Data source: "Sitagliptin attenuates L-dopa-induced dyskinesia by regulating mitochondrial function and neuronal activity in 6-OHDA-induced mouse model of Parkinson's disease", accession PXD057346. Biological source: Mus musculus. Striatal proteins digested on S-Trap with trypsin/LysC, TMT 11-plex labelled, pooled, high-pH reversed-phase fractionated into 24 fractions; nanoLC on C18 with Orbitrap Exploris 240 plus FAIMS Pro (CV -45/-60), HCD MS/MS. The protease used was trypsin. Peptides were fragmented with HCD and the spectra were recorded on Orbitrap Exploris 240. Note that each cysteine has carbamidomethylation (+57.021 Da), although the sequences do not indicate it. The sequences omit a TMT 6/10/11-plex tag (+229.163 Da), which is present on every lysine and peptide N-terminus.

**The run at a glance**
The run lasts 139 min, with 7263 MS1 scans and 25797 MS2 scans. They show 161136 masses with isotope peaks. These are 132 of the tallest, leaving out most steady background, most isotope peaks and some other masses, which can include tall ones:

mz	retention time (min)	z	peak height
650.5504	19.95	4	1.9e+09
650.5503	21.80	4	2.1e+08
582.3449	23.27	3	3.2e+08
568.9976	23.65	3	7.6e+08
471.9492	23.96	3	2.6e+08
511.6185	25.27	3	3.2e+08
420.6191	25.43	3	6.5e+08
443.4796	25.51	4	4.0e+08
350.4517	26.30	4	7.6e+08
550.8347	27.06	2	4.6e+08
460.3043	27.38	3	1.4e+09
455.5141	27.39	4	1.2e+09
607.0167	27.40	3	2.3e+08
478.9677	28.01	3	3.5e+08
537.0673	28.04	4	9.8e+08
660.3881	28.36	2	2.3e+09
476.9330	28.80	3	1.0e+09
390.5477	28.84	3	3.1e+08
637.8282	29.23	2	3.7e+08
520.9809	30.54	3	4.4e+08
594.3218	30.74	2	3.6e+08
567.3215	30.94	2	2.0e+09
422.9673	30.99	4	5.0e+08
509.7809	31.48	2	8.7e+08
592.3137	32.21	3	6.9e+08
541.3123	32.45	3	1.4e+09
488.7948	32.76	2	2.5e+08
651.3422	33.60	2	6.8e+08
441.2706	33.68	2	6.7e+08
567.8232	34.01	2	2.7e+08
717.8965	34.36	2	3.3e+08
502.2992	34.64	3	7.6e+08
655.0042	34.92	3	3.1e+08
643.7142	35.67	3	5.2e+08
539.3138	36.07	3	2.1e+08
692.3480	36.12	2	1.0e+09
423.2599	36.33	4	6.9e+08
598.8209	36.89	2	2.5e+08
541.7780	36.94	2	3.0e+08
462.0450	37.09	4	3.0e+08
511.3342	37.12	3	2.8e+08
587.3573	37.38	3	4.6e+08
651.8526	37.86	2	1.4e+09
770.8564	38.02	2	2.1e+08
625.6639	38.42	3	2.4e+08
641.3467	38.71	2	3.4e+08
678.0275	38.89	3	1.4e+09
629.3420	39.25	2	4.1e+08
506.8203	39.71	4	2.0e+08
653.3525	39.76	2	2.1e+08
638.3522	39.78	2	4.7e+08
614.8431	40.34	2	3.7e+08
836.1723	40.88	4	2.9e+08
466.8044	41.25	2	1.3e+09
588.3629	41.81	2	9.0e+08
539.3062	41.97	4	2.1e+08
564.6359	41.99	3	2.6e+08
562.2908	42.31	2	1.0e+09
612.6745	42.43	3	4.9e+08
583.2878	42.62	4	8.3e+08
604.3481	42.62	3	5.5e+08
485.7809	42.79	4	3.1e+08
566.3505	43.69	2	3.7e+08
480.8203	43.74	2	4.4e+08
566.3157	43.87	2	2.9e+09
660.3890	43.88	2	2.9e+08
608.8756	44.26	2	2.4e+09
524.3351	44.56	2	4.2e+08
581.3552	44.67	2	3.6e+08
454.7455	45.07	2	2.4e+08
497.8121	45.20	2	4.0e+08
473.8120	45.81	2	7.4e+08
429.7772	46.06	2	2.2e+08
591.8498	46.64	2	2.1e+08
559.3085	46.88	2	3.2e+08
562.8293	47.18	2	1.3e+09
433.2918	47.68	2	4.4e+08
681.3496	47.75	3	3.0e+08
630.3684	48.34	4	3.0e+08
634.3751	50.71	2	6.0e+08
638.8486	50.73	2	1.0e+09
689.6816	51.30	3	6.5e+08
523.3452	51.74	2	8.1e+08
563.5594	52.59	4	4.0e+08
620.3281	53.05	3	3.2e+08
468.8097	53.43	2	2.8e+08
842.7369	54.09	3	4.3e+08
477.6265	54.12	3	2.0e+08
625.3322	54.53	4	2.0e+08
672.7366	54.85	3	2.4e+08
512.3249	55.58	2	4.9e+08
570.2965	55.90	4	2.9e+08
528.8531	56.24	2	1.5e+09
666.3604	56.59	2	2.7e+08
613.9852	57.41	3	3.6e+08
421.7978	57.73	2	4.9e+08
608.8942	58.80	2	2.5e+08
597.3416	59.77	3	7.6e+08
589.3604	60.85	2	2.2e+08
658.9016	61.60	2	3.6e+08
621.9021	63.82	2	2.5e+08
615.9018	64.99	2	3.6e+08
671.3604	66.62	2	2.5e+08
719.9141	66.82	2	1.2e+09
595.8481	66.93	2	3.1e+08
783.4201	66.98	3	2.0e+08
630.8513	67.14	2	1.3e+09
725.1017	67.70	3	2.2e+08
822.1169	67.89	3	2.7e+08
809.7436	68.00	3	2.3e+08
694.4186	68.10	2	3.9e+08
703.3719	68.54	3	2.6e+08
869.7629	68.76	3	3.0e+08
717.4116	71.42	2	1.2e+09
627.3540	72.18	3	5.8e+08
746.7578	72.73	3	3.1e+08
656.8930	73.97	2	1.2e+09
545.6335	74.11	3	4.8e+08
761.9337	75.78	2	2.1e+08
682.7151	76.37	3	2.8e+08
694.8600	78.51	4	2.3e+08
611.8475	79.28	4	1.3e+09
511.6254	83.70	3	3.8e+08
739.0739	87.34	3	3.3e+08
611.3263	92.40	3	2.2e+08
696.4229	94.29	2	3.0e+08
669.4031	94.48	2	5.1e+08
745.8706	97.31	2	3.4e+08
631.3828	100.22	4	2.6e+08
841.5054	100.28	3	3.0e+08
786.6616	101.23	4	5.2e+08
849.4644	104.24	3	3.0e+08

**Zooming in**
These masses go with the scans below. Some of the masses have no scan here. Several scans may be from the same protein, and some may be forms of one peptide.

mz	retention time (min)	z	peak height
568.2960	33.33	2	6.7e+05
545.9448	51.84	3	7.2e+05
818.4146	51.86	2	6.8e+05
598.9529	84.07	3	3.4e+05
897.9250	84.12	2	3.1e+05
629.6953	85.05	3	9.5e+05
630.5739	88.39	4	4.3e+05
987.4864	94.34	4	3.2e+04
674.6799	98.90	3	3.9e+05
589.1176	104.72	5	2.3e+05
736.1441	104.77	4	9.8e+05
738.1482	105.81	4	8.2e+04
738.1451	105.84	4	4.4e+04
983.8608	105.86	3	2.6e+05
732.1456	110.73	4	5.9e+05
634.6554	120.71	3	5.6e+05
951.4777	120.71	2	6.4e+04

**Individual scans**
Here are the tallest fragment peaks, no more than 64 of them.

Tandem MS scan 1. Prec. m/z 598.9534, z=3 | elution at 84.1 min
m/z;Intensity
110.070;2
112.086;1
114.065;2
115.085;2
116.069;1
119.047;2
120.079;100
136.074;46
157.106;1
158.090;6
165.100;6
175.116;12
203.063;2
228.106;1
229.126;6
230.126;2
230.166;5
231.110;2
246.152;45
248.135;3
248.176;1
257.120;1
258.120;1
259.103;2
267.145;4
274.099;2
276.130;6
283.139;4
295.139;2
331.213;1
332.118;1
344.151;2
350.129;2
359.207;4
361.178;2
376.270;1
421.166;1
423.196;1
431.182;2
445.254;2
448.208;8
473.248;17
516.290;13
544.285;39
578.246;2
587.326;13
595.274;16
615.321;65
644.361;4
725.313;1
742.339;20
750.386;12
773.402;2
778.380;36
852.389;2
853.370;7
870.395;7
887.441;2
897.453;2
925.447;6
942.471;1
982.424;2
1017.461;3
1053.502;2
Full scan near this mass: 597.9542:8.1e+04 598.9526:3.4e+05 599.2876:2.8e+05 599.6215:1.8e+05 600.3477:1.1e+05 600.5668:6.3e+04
Peak assignments: 112.086 immonium R-NH3 | 120.079 immonium F | 136.074 immonium Y | 157.106 y1-H2O | 158.090 y1-NH3 | 175.116 y1 | 203.063 int(SD) | 229.126 y2-NH3 | 230.166 whole tag | 246.152 y2 | 248.135 int(FQ-CO) | 257.120 int(NAA) | 267.145 int(FF-CO) | 274.099 int(SDA) | 276.130 int(FQ) | 295.139 int(FF) | 331.213 a1 | 332.118 int(FSD-H2O) | 344.151 y3-NH3 | 350.129 int(FSD) | 359.207 b1 | 361.178 y3 | 421.166 int(FSDA) | 423.196 int(FQF) | 431.182 y4-NH3 | 445.254 a2 | 448.208 y4 | 473.248 b2 | 516.290 a3 | 544.285 b3 | 578.246 y5-NH3 | 587.326 a4 | 595.274 y5 | 615.321 b4 | 725.313 y6-NH3 | 742.339 y6 | 750.386 a5 | 778.380 b5 | 852.389 y7-H2O | 853.370 y7-NH3 | 870.395 y7 | 897.453 a6 | 925.447 b6 | 1017.461 y8 | 1053.502 b7
Shortlist:
#1 ENAAYFQFFSDAR | 0.99
Protein: Microtubule-actin cross-linking factor 1, isoforms 1/2/3/4 (Macf1, Q9QXZ0)

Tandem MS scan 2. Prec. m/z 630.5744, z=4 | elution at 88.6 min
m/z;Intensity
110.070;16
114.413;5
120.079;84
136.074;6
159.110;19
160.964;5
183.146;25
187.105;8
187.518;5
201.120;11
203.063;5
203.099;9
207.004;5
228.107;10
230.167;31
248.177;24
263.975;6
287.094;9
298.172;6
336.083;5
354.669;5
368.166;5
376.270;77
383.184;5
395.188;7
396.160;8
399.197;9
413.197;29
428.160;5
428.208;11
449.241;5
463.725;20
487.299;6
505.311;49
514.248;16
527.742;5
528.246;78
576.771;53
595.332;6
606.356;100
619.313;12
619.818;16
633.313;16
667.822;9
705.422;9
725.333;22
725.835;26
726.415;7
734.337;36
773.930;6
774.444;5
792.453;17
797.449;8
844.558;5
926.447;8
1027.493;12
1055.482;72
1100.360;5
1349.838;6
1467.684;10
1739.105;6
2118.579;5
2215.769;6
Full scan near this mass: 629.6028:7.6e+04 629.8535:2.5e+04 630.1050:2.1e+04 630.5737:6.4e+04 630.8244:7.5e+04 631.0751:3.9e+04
Peak assignments: 110.070 immonium H | 120.079 immonium F | 159.110 int(SV-CO) | 187.105 int(SV) | 201.120 int(IS) | 203.063 int(SD) | 230.167 whole tag | 298.172 int(PIS) | 376.270 y1 | 413.197 int(PISD) | 428.208 b5^2 | 463.725 b6^2 | 487.299 y2-H2O | 505.311 y2 | 528.246 b7^2 | 576.771 b8^2 | 606.356 y3 | 633.313 b9^2 | 667.822 b10-H2O^2 | 705.422 y4 | 725.333 b11-H2O^2 | 725.835 b11-H2O^2 isotope | 734.337 b11^2 | 774.444 y5-H2O | 792.453 y5 | 926.447 b6 | 1027.493 a7 | 1055.482 b7 | 1467.684 b11
Shortlist:
#1 Q(-nh3)FHETAEPISDFLSVTEK | 0.70
Protein: a variant or close relative of Microtubule-actin cross-linking factor 1, isoforms 1/2/3/4 (Macf1, Q9QXZ0), if the peptide is right

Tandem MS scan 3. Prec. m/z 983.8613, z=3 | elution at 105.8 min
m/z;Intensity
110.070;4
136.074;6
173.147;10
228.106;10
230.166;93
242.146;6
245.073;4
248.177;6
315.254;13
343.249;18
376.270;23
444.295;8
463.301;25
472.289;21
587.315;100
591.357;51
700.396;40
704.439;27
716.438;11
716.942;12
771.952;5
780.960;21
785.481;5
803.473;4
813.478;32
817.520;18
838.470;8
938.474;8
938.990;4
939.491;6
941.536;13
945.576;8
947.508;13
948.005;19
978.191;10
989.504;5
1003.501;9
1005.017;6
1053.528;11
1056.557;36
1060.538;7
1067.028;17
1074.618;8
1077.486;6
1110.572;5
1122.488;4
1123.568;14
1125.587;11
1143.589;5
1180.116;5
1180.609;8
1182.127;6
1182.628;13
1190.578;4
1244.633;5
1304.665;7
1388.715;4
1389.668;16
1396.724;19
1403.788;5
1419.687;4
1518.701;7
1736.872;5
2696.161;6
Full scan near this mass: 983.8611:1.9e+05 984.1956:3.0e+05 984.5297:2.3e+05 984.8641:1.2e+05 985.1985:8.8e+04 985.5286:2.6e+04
Peak assignments: 230.166 whole tag | 242.146 int(LQ) | 245.073 int(ED) | 315.254 a1 | 343.249 b1 | 376.270 y1 | 444.295 a2 | 463.301 y2 | 472.289 b2 | 587.315 b3 | 591.357 y3 | 700.396 b4 | 704.439 y4 | 716.438 y8^2 | 716.942 y8^2 isotope | 771.952 y9-H2O^2 | 780.960 y9^2 | 785.481 a5 | 813.478 b5 | 817.520 y5 | 838.470 y10^2 | 938.474 b12^2 | 938.990 y12-NH3^2 | 939.491 y12-NH3^2 isotope | 941.536 b6 | 945.576 y6 | 947.508 y12^2 | 948.005 y12^2 isotope | 978.191 p-NH3^3 | 1005.017 y13^2 | 1056.557 b7 | 1060.538 y14-NH3^2 | 1067.028 b14^2 | 1074.618 y7 | 1123.568 b15^2 | 1125.587 y15^2 | 1143.589 b8 | 1180.116 b16^2 | 1180.609 b16^2 isotope | 1182.127 y16^2 | 1182.628 y16^2 isotope | 1389.668 b10 | 1518.701 b11
Shortlist:
#1 LEDLLQDSMDEKEQLIQSK | 0.99
Protein: Microtubule-actin cross-linking factor 1, isoforms 1/2/3/4 (Macf1, Q9QXZ0)

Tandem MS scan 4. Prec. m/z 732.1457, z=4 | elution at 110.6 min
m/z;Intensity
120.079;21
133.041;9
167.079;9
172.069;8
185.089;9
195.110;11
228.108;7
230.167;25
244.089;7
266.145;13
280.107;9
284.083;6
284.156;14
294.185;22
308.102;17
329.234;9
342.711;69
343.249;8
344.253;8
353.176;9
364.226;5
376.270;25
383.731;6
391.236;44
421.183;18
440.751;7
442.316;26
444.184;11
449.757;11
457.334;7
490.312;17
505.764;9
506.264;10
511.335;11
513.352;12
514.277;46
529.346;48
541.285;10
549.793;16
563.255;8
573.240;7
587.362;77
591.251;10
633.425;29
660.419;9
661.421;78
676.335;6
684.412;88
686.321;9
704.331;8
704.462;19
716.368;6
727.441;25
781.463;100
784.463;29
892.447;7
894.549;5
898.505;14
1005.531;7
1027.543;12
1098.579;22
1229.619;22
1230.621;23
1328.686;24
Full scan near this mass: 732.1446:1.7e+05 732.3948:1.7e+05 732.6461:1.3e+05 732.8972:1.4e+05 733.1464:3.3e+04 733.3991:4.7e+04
Peak assignments: 120.079 immonium F | 133.041 immonium C(cam) | 167.079 int(SP-H2O) | 172.069 int(GN) | 185.089 int(SP) | 195.110 int(PP) | 230.167 whole tag | 244.089 int(NE) | 266.145 int(VPS-H2O) | 280.107 int(CF-CO) | 284.156 int(VPS) | 294.185 y3^2 | 308.102 int(CF) | 329.234 b1 | 342.711 y4^2 | 376.270 y1 | 391.236 y5^2 | 421.183 int(CFL) | 442.316 b2 | 444.184 int(PSVC) | 490.312 y2 | 511.335 b3-H2O | 529.346 b3 | 587.362 y3 | 591.251 int(PSVCF) | 684.412 y4 | 704.331 int(PSVCFL) | 727.441 b5 | 781.463 y5 | 784.463 b6 | 894.549 y6 | 898.505 b7 | 1005.531 y16-H2O^2 | 1027.543 b8 | 1098.579 b9 | 1229.619 b10 | 1230.621 b10 isotope | 1328.686 b11
Shortlist:
#1 VISPTGNEAMVPSVCFLIPPPNK | 0.99
Protein: Microtubule-actin cross-linking factor 1, isoforms 1/2/3/4 (Macf1, Q9QXZ0)

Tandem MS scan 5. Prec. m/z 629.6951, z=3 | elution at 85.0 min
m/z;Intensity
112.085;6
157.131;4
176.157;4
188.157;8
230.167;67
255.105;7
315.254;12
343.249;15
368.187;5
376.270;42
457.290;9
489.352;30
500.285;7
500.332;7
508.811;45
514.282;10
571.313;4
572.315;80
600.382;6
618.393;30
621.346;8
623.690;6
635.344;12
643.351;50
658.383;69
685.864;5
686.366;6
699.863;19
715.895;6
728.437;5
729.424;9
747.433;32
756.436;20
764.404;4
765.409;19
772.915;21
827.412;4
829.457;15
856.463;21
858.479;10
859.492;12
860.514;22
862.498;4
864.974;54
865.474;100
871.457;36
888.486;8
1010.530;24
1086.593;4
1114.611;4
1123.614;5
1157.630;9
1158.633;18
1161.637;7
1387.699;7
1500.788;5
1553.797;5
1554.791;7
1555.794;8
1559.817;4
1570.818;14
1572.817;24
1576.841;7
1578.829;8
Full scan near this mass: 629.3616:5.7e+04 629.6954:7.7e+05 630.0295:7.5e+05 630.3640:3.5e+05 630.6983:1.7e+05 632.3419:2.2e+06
Peak assignments: 112.085 immonium R-NH3 | 230.167 whole tag | 315.254 a1 | 343.249 b1 | 376.270 y1 | 457.290 b2 | 489.352 y2 | 508.811 y6^2 | 514.282 b7^2 | 572.315 b3 | 600.382 y3-H2O | 618.393 y3 | 623.690 p-H2O^3 | 635.344 b9^2 | 643.351 b4 | 658.383 y9^2 | 699.863 b10^2 | 715.895 y10^2 | 728.437 a5 | 729.424 y4-H2O | 747.433 y4 | 756.436 b5 | 764.404 y11-NH3^2 | 772.915 y11^2 | 860.514 y5 | 871.457 b6 | 1010.530 b7-NH3 | 1114.611 y7-NH3 | 1123.614 b8-NH3
Shortlist:
#1 LNDALDRLEELK | 0.99
Protein: a variant or close relative of Microtubule-actin cross-linking factor 1, isoforms 1/2/3/4 (Macf1, Q9QXZ0)

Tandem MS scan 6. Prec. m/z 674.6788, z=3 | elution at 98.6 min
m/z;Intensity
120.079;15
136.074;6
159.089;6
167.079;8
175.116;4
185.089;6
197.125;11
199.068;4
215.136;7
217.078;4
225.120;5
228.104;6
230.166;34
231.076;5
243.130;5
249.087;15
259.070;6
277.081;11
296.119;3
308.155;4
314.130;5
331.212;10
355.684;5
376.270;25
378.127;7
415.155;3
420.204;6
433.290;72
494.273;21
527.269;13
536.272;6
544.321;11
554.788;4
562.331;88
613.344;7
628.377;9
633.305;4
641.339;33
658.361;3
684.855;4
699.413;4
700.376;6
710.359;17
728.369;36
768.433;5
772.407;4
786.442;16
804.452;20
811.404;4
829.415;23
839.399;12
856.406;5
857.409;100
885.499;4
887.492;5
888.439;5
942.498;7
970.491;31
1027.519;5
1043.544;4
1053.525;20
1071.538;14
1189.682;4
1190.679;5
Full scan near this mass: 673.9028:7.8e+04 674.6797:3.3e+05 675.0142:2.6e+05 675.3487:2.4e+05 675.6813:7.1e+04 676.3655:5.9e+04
Peak assignments: 120.079 immonium F | 136.074 immonium Y | 197.125 int(LT-H2O) | 199.068 int(SE-H2O) | 215.136 int(LT) | 217.078 int(SE) | 225.120 int(EL-H2O) | 230.166 whole tag | 231.076 int(TM(ox)-H2O) | 243.130 int(EL) | 249.087 int(TM(ox)) | 259.070 int(M(ox)E-H2O) | 277.081 int(M(ox)E) | 331.212 b1 | 376.270 y1 | 378.127 int(TM(ox)E) | 433.290 y2 | 494.273 b2 | 544.321 y3-H2O | 562.331 y3 | 613.344 a3 | 641.339 b3 | 700.376 a4 | 710.359 b4-H2O | 728.369 b4 | 786.442 y5-H2O | 804.452 y5 | 829.415 a5 | 839.399 b5-H2O | 857.409 b5 | 887.492 y6-CH4SO | 942.498 a6 | 970.491 b6 | 1043.544 a7 | 1053.525 b7-H2O | 1071.538 b7
Shortlist:
#1 TYFSELTM(ox)ELEGK | 0.99
Protein: Microtubule-actin cross-linking factor 1, isoforms 1/2/3/4 (Macf1, Q9QXZ0)

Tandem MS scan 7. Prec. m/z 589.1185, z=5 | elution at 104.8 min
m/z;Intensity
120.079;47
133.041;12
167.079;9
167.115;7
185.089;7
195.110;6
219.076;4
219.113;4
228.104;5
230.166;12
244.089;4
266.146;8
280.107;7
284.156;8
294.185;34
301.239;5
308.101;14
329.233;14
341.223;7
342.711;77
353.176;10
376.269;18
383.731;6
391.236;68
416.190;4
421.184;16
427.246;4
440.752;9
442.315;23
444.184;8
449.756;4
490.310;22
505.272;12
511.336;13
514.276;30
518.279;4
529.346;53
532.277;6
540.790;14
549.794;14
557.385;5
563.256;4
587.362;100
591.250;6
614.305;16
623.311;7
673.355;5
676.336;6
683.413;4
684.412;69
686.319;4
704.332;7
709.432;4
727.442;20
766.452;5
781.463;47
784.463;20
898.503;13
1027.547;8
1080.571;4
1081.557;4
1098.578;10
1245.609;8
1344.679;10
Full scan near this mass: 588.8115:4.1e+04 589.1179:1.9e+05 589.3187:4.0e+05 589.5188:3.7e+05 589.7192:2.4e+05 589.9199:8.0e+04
Compared with scan 4, this peptide measures about 16.00 Da heavier. Recurring here: scan 4's y1, y2, y3, y3^2, y4, y4^2, y5 and y5^2. Shifted by that mass: scan 4's b10 to 1245.609, b11 to 1344.679.
Peak assignments: 120.079 immonium F | 133.041 immonium C(cam) | 167.079 int(SP-H2O) | 167.115 int(PP-CO) | 185.089 int(SP) | 195.110 int(PP) | 219.076 int(AM(ox)) | 230.166 whole tag | 244.089 int(NE) | 266.146 int(VPS-H2O) | 280.107 int(CF-CO) | 284.156 int(VPS) | 294.185 y3^2 | 301.239 a1 | 308.101 int(CF) | 329.233 b1 | 342.711 y4^2 | 376.269 y1 | 391.236 y5^2 | 421.184 int(CFL) | 442.315 b2 | 444.184 int(PSVC) | 490.310 y2 | 511.336 b3-H2O | 529.346 b3 | 587.362 y3 | 591.250 int(PSVCF) | 684.412 y4 | 704.332 int(PSVCFL) | 709.432 b5-H2O | 727.442 b5 | 766.452 b6-H2O | 781.463 y5 | 784.463 b6 | 898.503 b7 | 1027.547 b8 | 1080.571 b9-H2O | 1081.557 b9-NH3 | 1098.578 b9 | 1245.609 b10 | 1344.679 b11
Shortlist:
#1 VISPTGNEAM(ox)VPSVCFLIPPPNK | 0.99
Protein: Microtubule-actin cross-linking factor 1, isoforms 1/2/3/4 (Macf1, Q9QXZ0)

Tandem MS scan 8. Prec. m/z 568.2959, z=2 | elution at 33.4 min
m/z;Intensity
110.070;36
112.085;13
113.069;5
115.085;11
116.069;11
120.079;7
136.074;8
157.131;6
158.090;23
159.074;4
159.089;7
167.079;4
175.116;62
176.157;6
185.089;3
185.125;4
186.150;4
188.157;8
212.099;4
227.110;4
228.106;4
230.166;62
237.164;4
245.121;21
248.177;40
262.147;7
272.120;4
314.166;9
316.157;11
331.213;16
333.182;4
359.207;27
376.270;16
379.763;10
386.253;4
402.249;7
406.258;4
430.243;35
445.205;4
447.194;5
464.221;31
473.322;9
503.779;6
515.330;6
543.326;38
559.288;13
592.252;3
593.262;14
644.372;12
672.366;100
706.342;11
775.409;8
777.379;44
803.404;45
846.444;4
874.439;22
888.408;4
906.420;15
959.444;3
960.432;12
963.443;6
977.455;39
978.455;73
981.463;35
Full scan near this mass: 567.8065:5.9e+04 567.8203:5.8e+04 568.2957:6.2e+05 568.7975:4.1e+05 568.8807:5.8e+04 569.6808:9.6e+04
Peak assignments: 112.085 immonium R-NH3 | 157.131 int(AI-CO) | 158.090 y1-NH3 | 159.074 int(AS) | 175.116 y1 | 185.125 int(AI) | 230.166 whole tag | 245.121 y2-NH3 | 262.147 y2 | 314.166 int(AIE) | 316.157 y3-NH3 | 331.213 a1 | 333.182 y3 | 359.207 b1 | 402.249 a2 | 430.243 b2 | 445.205 int(AIEM) | 447.194 y4-NH3 | 464.221 y4 | 515.330 a3 | 543.326 b3 | 559.288 p-H2O^2 | 593.262 y5 | 644.372 a4 | 672.366 b4 | 706.342 y6 | 775.409 a5 | 777.379 y7 | 803.404 b5 | 846.444 a6 | 874.439 b6
Shortlist:
#1 EAIEMASR | 0.85
#2 EALEMASR | 0.15
Protein: Microtubule-actin cross-linking factor 1, isoforms 1/2/3/4 (Macf1, Q9QXZ0) (or a close relative)

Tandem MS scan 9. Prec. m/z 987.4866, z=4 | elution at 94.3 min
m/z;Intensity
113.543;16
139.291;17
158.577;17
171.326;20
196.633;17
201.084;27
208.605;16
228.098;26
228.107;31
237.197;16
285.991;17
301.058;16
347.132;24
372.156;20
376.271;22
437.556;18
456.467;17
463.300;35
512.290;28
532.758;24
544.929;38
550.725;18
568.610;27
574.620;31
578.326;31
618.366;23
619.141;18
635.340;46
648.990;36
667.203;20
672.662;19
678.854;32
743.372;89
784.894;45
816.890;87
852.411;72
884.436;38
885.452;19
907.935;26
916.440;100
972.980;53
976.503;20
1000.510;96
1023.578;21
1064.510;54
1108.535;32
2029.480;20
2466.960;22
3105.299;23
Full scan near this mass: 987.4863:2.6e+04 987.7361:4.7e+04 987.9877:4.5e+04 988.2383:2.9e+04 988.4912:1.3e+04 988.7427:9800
Peak assignments: 376.271 y1 | 463.300 y2 | 512.290 b5^2 | 532.758 y7^2 | 578.326 y3 | 816.890 b10^2 | 852.411 b11^2 | 907.935 b12-NH3^2 | 916.440 b12^2 | 972.980 b13^2 | 1000.510 y7-CH4SO | 1023.578 b5 | 1064.510 y7 | 1108.535 b16^2
Shortlist:
#1 KYSADVM(diox)SEMAQIAEALLQAGANPNM(ox)QDSK | 0.20
#2 KYSADVMSEM(diox)AQIAEALLQAGANPNM(ox)QDSK | 0.15
Protein: Rabankyrin-5 (Ankfy1, Q810B6), if the peptide is right

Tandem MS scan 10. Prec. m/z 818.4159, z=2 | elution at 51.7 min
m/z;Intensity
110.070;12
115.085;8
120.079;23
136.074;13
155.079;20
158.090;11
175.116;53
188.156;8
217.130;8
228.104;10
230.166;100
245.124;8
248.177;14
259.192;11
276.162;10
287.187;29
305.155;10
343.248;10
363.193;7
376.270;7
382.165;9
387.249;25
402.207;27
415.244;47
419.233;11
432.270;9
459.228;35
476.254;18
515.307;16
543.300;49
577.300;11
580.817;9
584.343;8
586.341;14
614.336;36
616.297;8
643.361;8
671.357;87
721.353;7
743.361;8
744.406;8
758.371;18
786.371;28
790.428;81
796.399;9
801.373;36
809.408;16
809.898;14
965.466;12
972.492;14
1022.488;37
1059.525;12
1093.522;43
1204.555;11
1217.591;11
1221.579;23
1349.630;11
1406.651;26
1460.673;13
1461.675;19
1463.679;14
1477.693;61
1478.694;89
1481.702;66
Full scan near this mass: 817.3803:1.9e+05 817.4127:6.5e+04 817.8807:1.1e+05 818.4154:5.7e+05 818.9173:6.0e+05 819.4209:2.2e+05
Peak assignments: 120.079 immonium F | 155.079 int(PG) | 158.090 y1-NH3 | 175.116 y1 | 217.130 int(FP-CO) | 230.166 whole tag | 245.124 int(FP) | 259.192 a1 | 287.187 b1 | 305.155 y2-NH3 | 387.249 a2 | 402.207 y3-NH3 | 415.244 b2 | 419.233 y3 | 459.228 y4-NH3 | 476.254 y4 | 515.307 a3 | 543.300 b3 | 577.300 y5 | 586.341 a4 | 614.336 b4 | 643.361 a5 | 671.357 b5 | 721.353 y7 | 801.373 y8-NH3 | 809.408 p-H2O^2 | 809.898 p-NH3^2 | 965.466 y9 | 972.492 b8 | 1022.488 y10 | 1059.525 b9 | 1093.522 y11 | 1204.555 y12-NH3 | 1217.591 b11 | 1221.579 y12 | 1349.630 y13
Shortlist:
#1 GQQAGFPGSTGPFR | 0.99
Protein: E3 ubiquitin-protein ligase RNF34 (Rnf34, Q99KR6)

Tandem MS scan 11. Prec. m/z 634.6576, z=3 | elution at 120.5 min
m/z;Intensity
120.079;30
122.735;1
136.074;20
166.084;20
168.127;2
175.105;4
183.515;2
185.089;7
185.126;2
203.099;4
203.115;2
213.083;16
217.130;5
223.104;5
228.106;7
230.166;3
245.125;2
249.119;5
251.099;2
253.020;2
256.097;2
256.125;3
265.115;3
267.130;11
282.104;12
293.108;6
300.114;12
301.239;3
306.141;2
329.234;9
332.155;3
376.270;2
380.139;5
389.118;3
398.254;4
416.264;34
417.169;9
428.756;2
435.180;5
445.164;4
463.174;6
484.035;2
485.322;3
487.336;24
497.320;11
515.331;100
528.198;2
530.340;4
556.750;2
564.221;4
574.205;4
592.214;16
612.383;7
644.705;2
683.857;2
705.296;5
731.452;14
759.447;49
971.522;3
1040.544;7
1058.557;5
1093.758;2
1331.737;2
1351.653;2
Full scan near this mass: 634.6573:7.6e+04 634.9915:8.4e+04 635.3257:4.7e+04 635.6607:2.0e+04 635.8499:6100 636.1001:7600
Peak assignments: 120.079 immonium F | 136.074 immonium Y | 166.084 y1 | 175.105 int(TT-CO) | 185.089 int(PD-CO) | 185.126 int(IA) | 203.099 int(TT) | 213.083 int(PD) | 217.130 int(PF-CO) | 223.104 int(SY-CO) | 230.166 whole tag | 245.125 int(PF) | 249.119 y2-H2O | 251.099 int(SY) | 265.115 int(YE-CO) | 267.130 y2 | 282.104 int(PDS-H2O) | 293.108 int(YE) | 300.114 int(PDS) | 301.239 a1 | 329.234 b1 | 380.139 int(SYE) | 398.254 b2-H2O | 416.264 b2 | 463.174 int(PDSY) | 487.336 a3 | 497.320 b3-H2O | 515.331 b3 | 592.214 int(PDSYE) | 612.383 b4 | 705.296 int(PDSYEI) | 731.452 a5 | 759.447 b5 | 971.522 b7 | 1040.544 b8-H2O | 1058.557 b8
Shortlist:
#1 VSVPFPDSYEIATTF | 0.90
Protein: Adipocyte-related X-chromosome expressed sequence 1 (Arxes1, C0HK79)

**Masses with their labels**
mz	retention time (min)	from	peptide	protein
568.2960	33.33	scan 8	EAIEMASR	Macf1 (or a close relative)
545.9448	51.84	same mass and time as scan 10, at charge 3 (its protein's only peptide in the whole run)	GQQAGFPGSTGPFR	Rnf34 (rests on one peptide)
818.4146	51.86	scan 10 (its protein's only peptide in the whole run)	GQQAGFPGSTGPFR	Rnf34 (rests on one peptide)
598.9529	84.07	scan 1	ENAAYFQFFSDAR	Macf1
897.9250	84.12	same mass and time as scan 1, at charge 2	ENAAYFQFFSDAR	Macf1
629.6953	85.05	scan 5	LNDALDRLEELK	a variant or close relative of Macf1
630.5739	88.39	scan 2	Q(-nh3)FHETAEPISDFLSVTEK (uncertain)	a variant or close relative of Macf1, if the peptide is right
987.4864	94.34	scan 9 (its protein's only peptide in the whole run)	KYSADVM(diox)SEMAQIAEALLQAGANPNM(ox)QDSK (only a guess)	Ankfy1, if the peptide is right (rests on one peptide)
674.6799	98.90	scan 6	TYFSELTM(ox)ELEGK	Macf1
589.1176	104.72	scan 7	VISPTGNEAM(ox)VPSVCFLIPPPNK	Macf1
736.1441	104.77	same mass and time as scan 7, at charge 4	VISPTGNEAM(ox)VPSVCFLIPPPNK	Macf1
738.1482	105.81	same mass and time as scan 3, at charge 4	LEDLLQDSMDEKEQLIQSK	Macf1
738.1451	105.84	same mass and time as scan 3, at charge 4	LEDLLQDSMDEKEQLIQSK	Macf1
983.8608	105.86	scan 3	LEDLLQDSMDEKEQLIQSK	Macf1
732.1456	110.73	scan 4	VISPTGNEAMVPSVCFLIPPPNK	Macf1
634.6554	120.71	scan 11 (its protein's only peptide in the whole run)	VSVPFPDSYEIATTF	Arxes1 (rests on one peptide)
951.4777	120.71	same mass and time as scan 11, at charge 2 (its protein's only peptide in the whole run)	VSVPFPDSYEIATTF	Arxes1 (rests on one peptide)

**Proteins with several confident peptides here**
- Scans 1, 3, 4, 5, 6, 7 and 8: 6 peptides of Microtubule-actin cross-linking factor 1, isoforms 1/2/3/4 (Macf1, Q9QXZ0) or of its close relatives. Scan 2 may belong here too.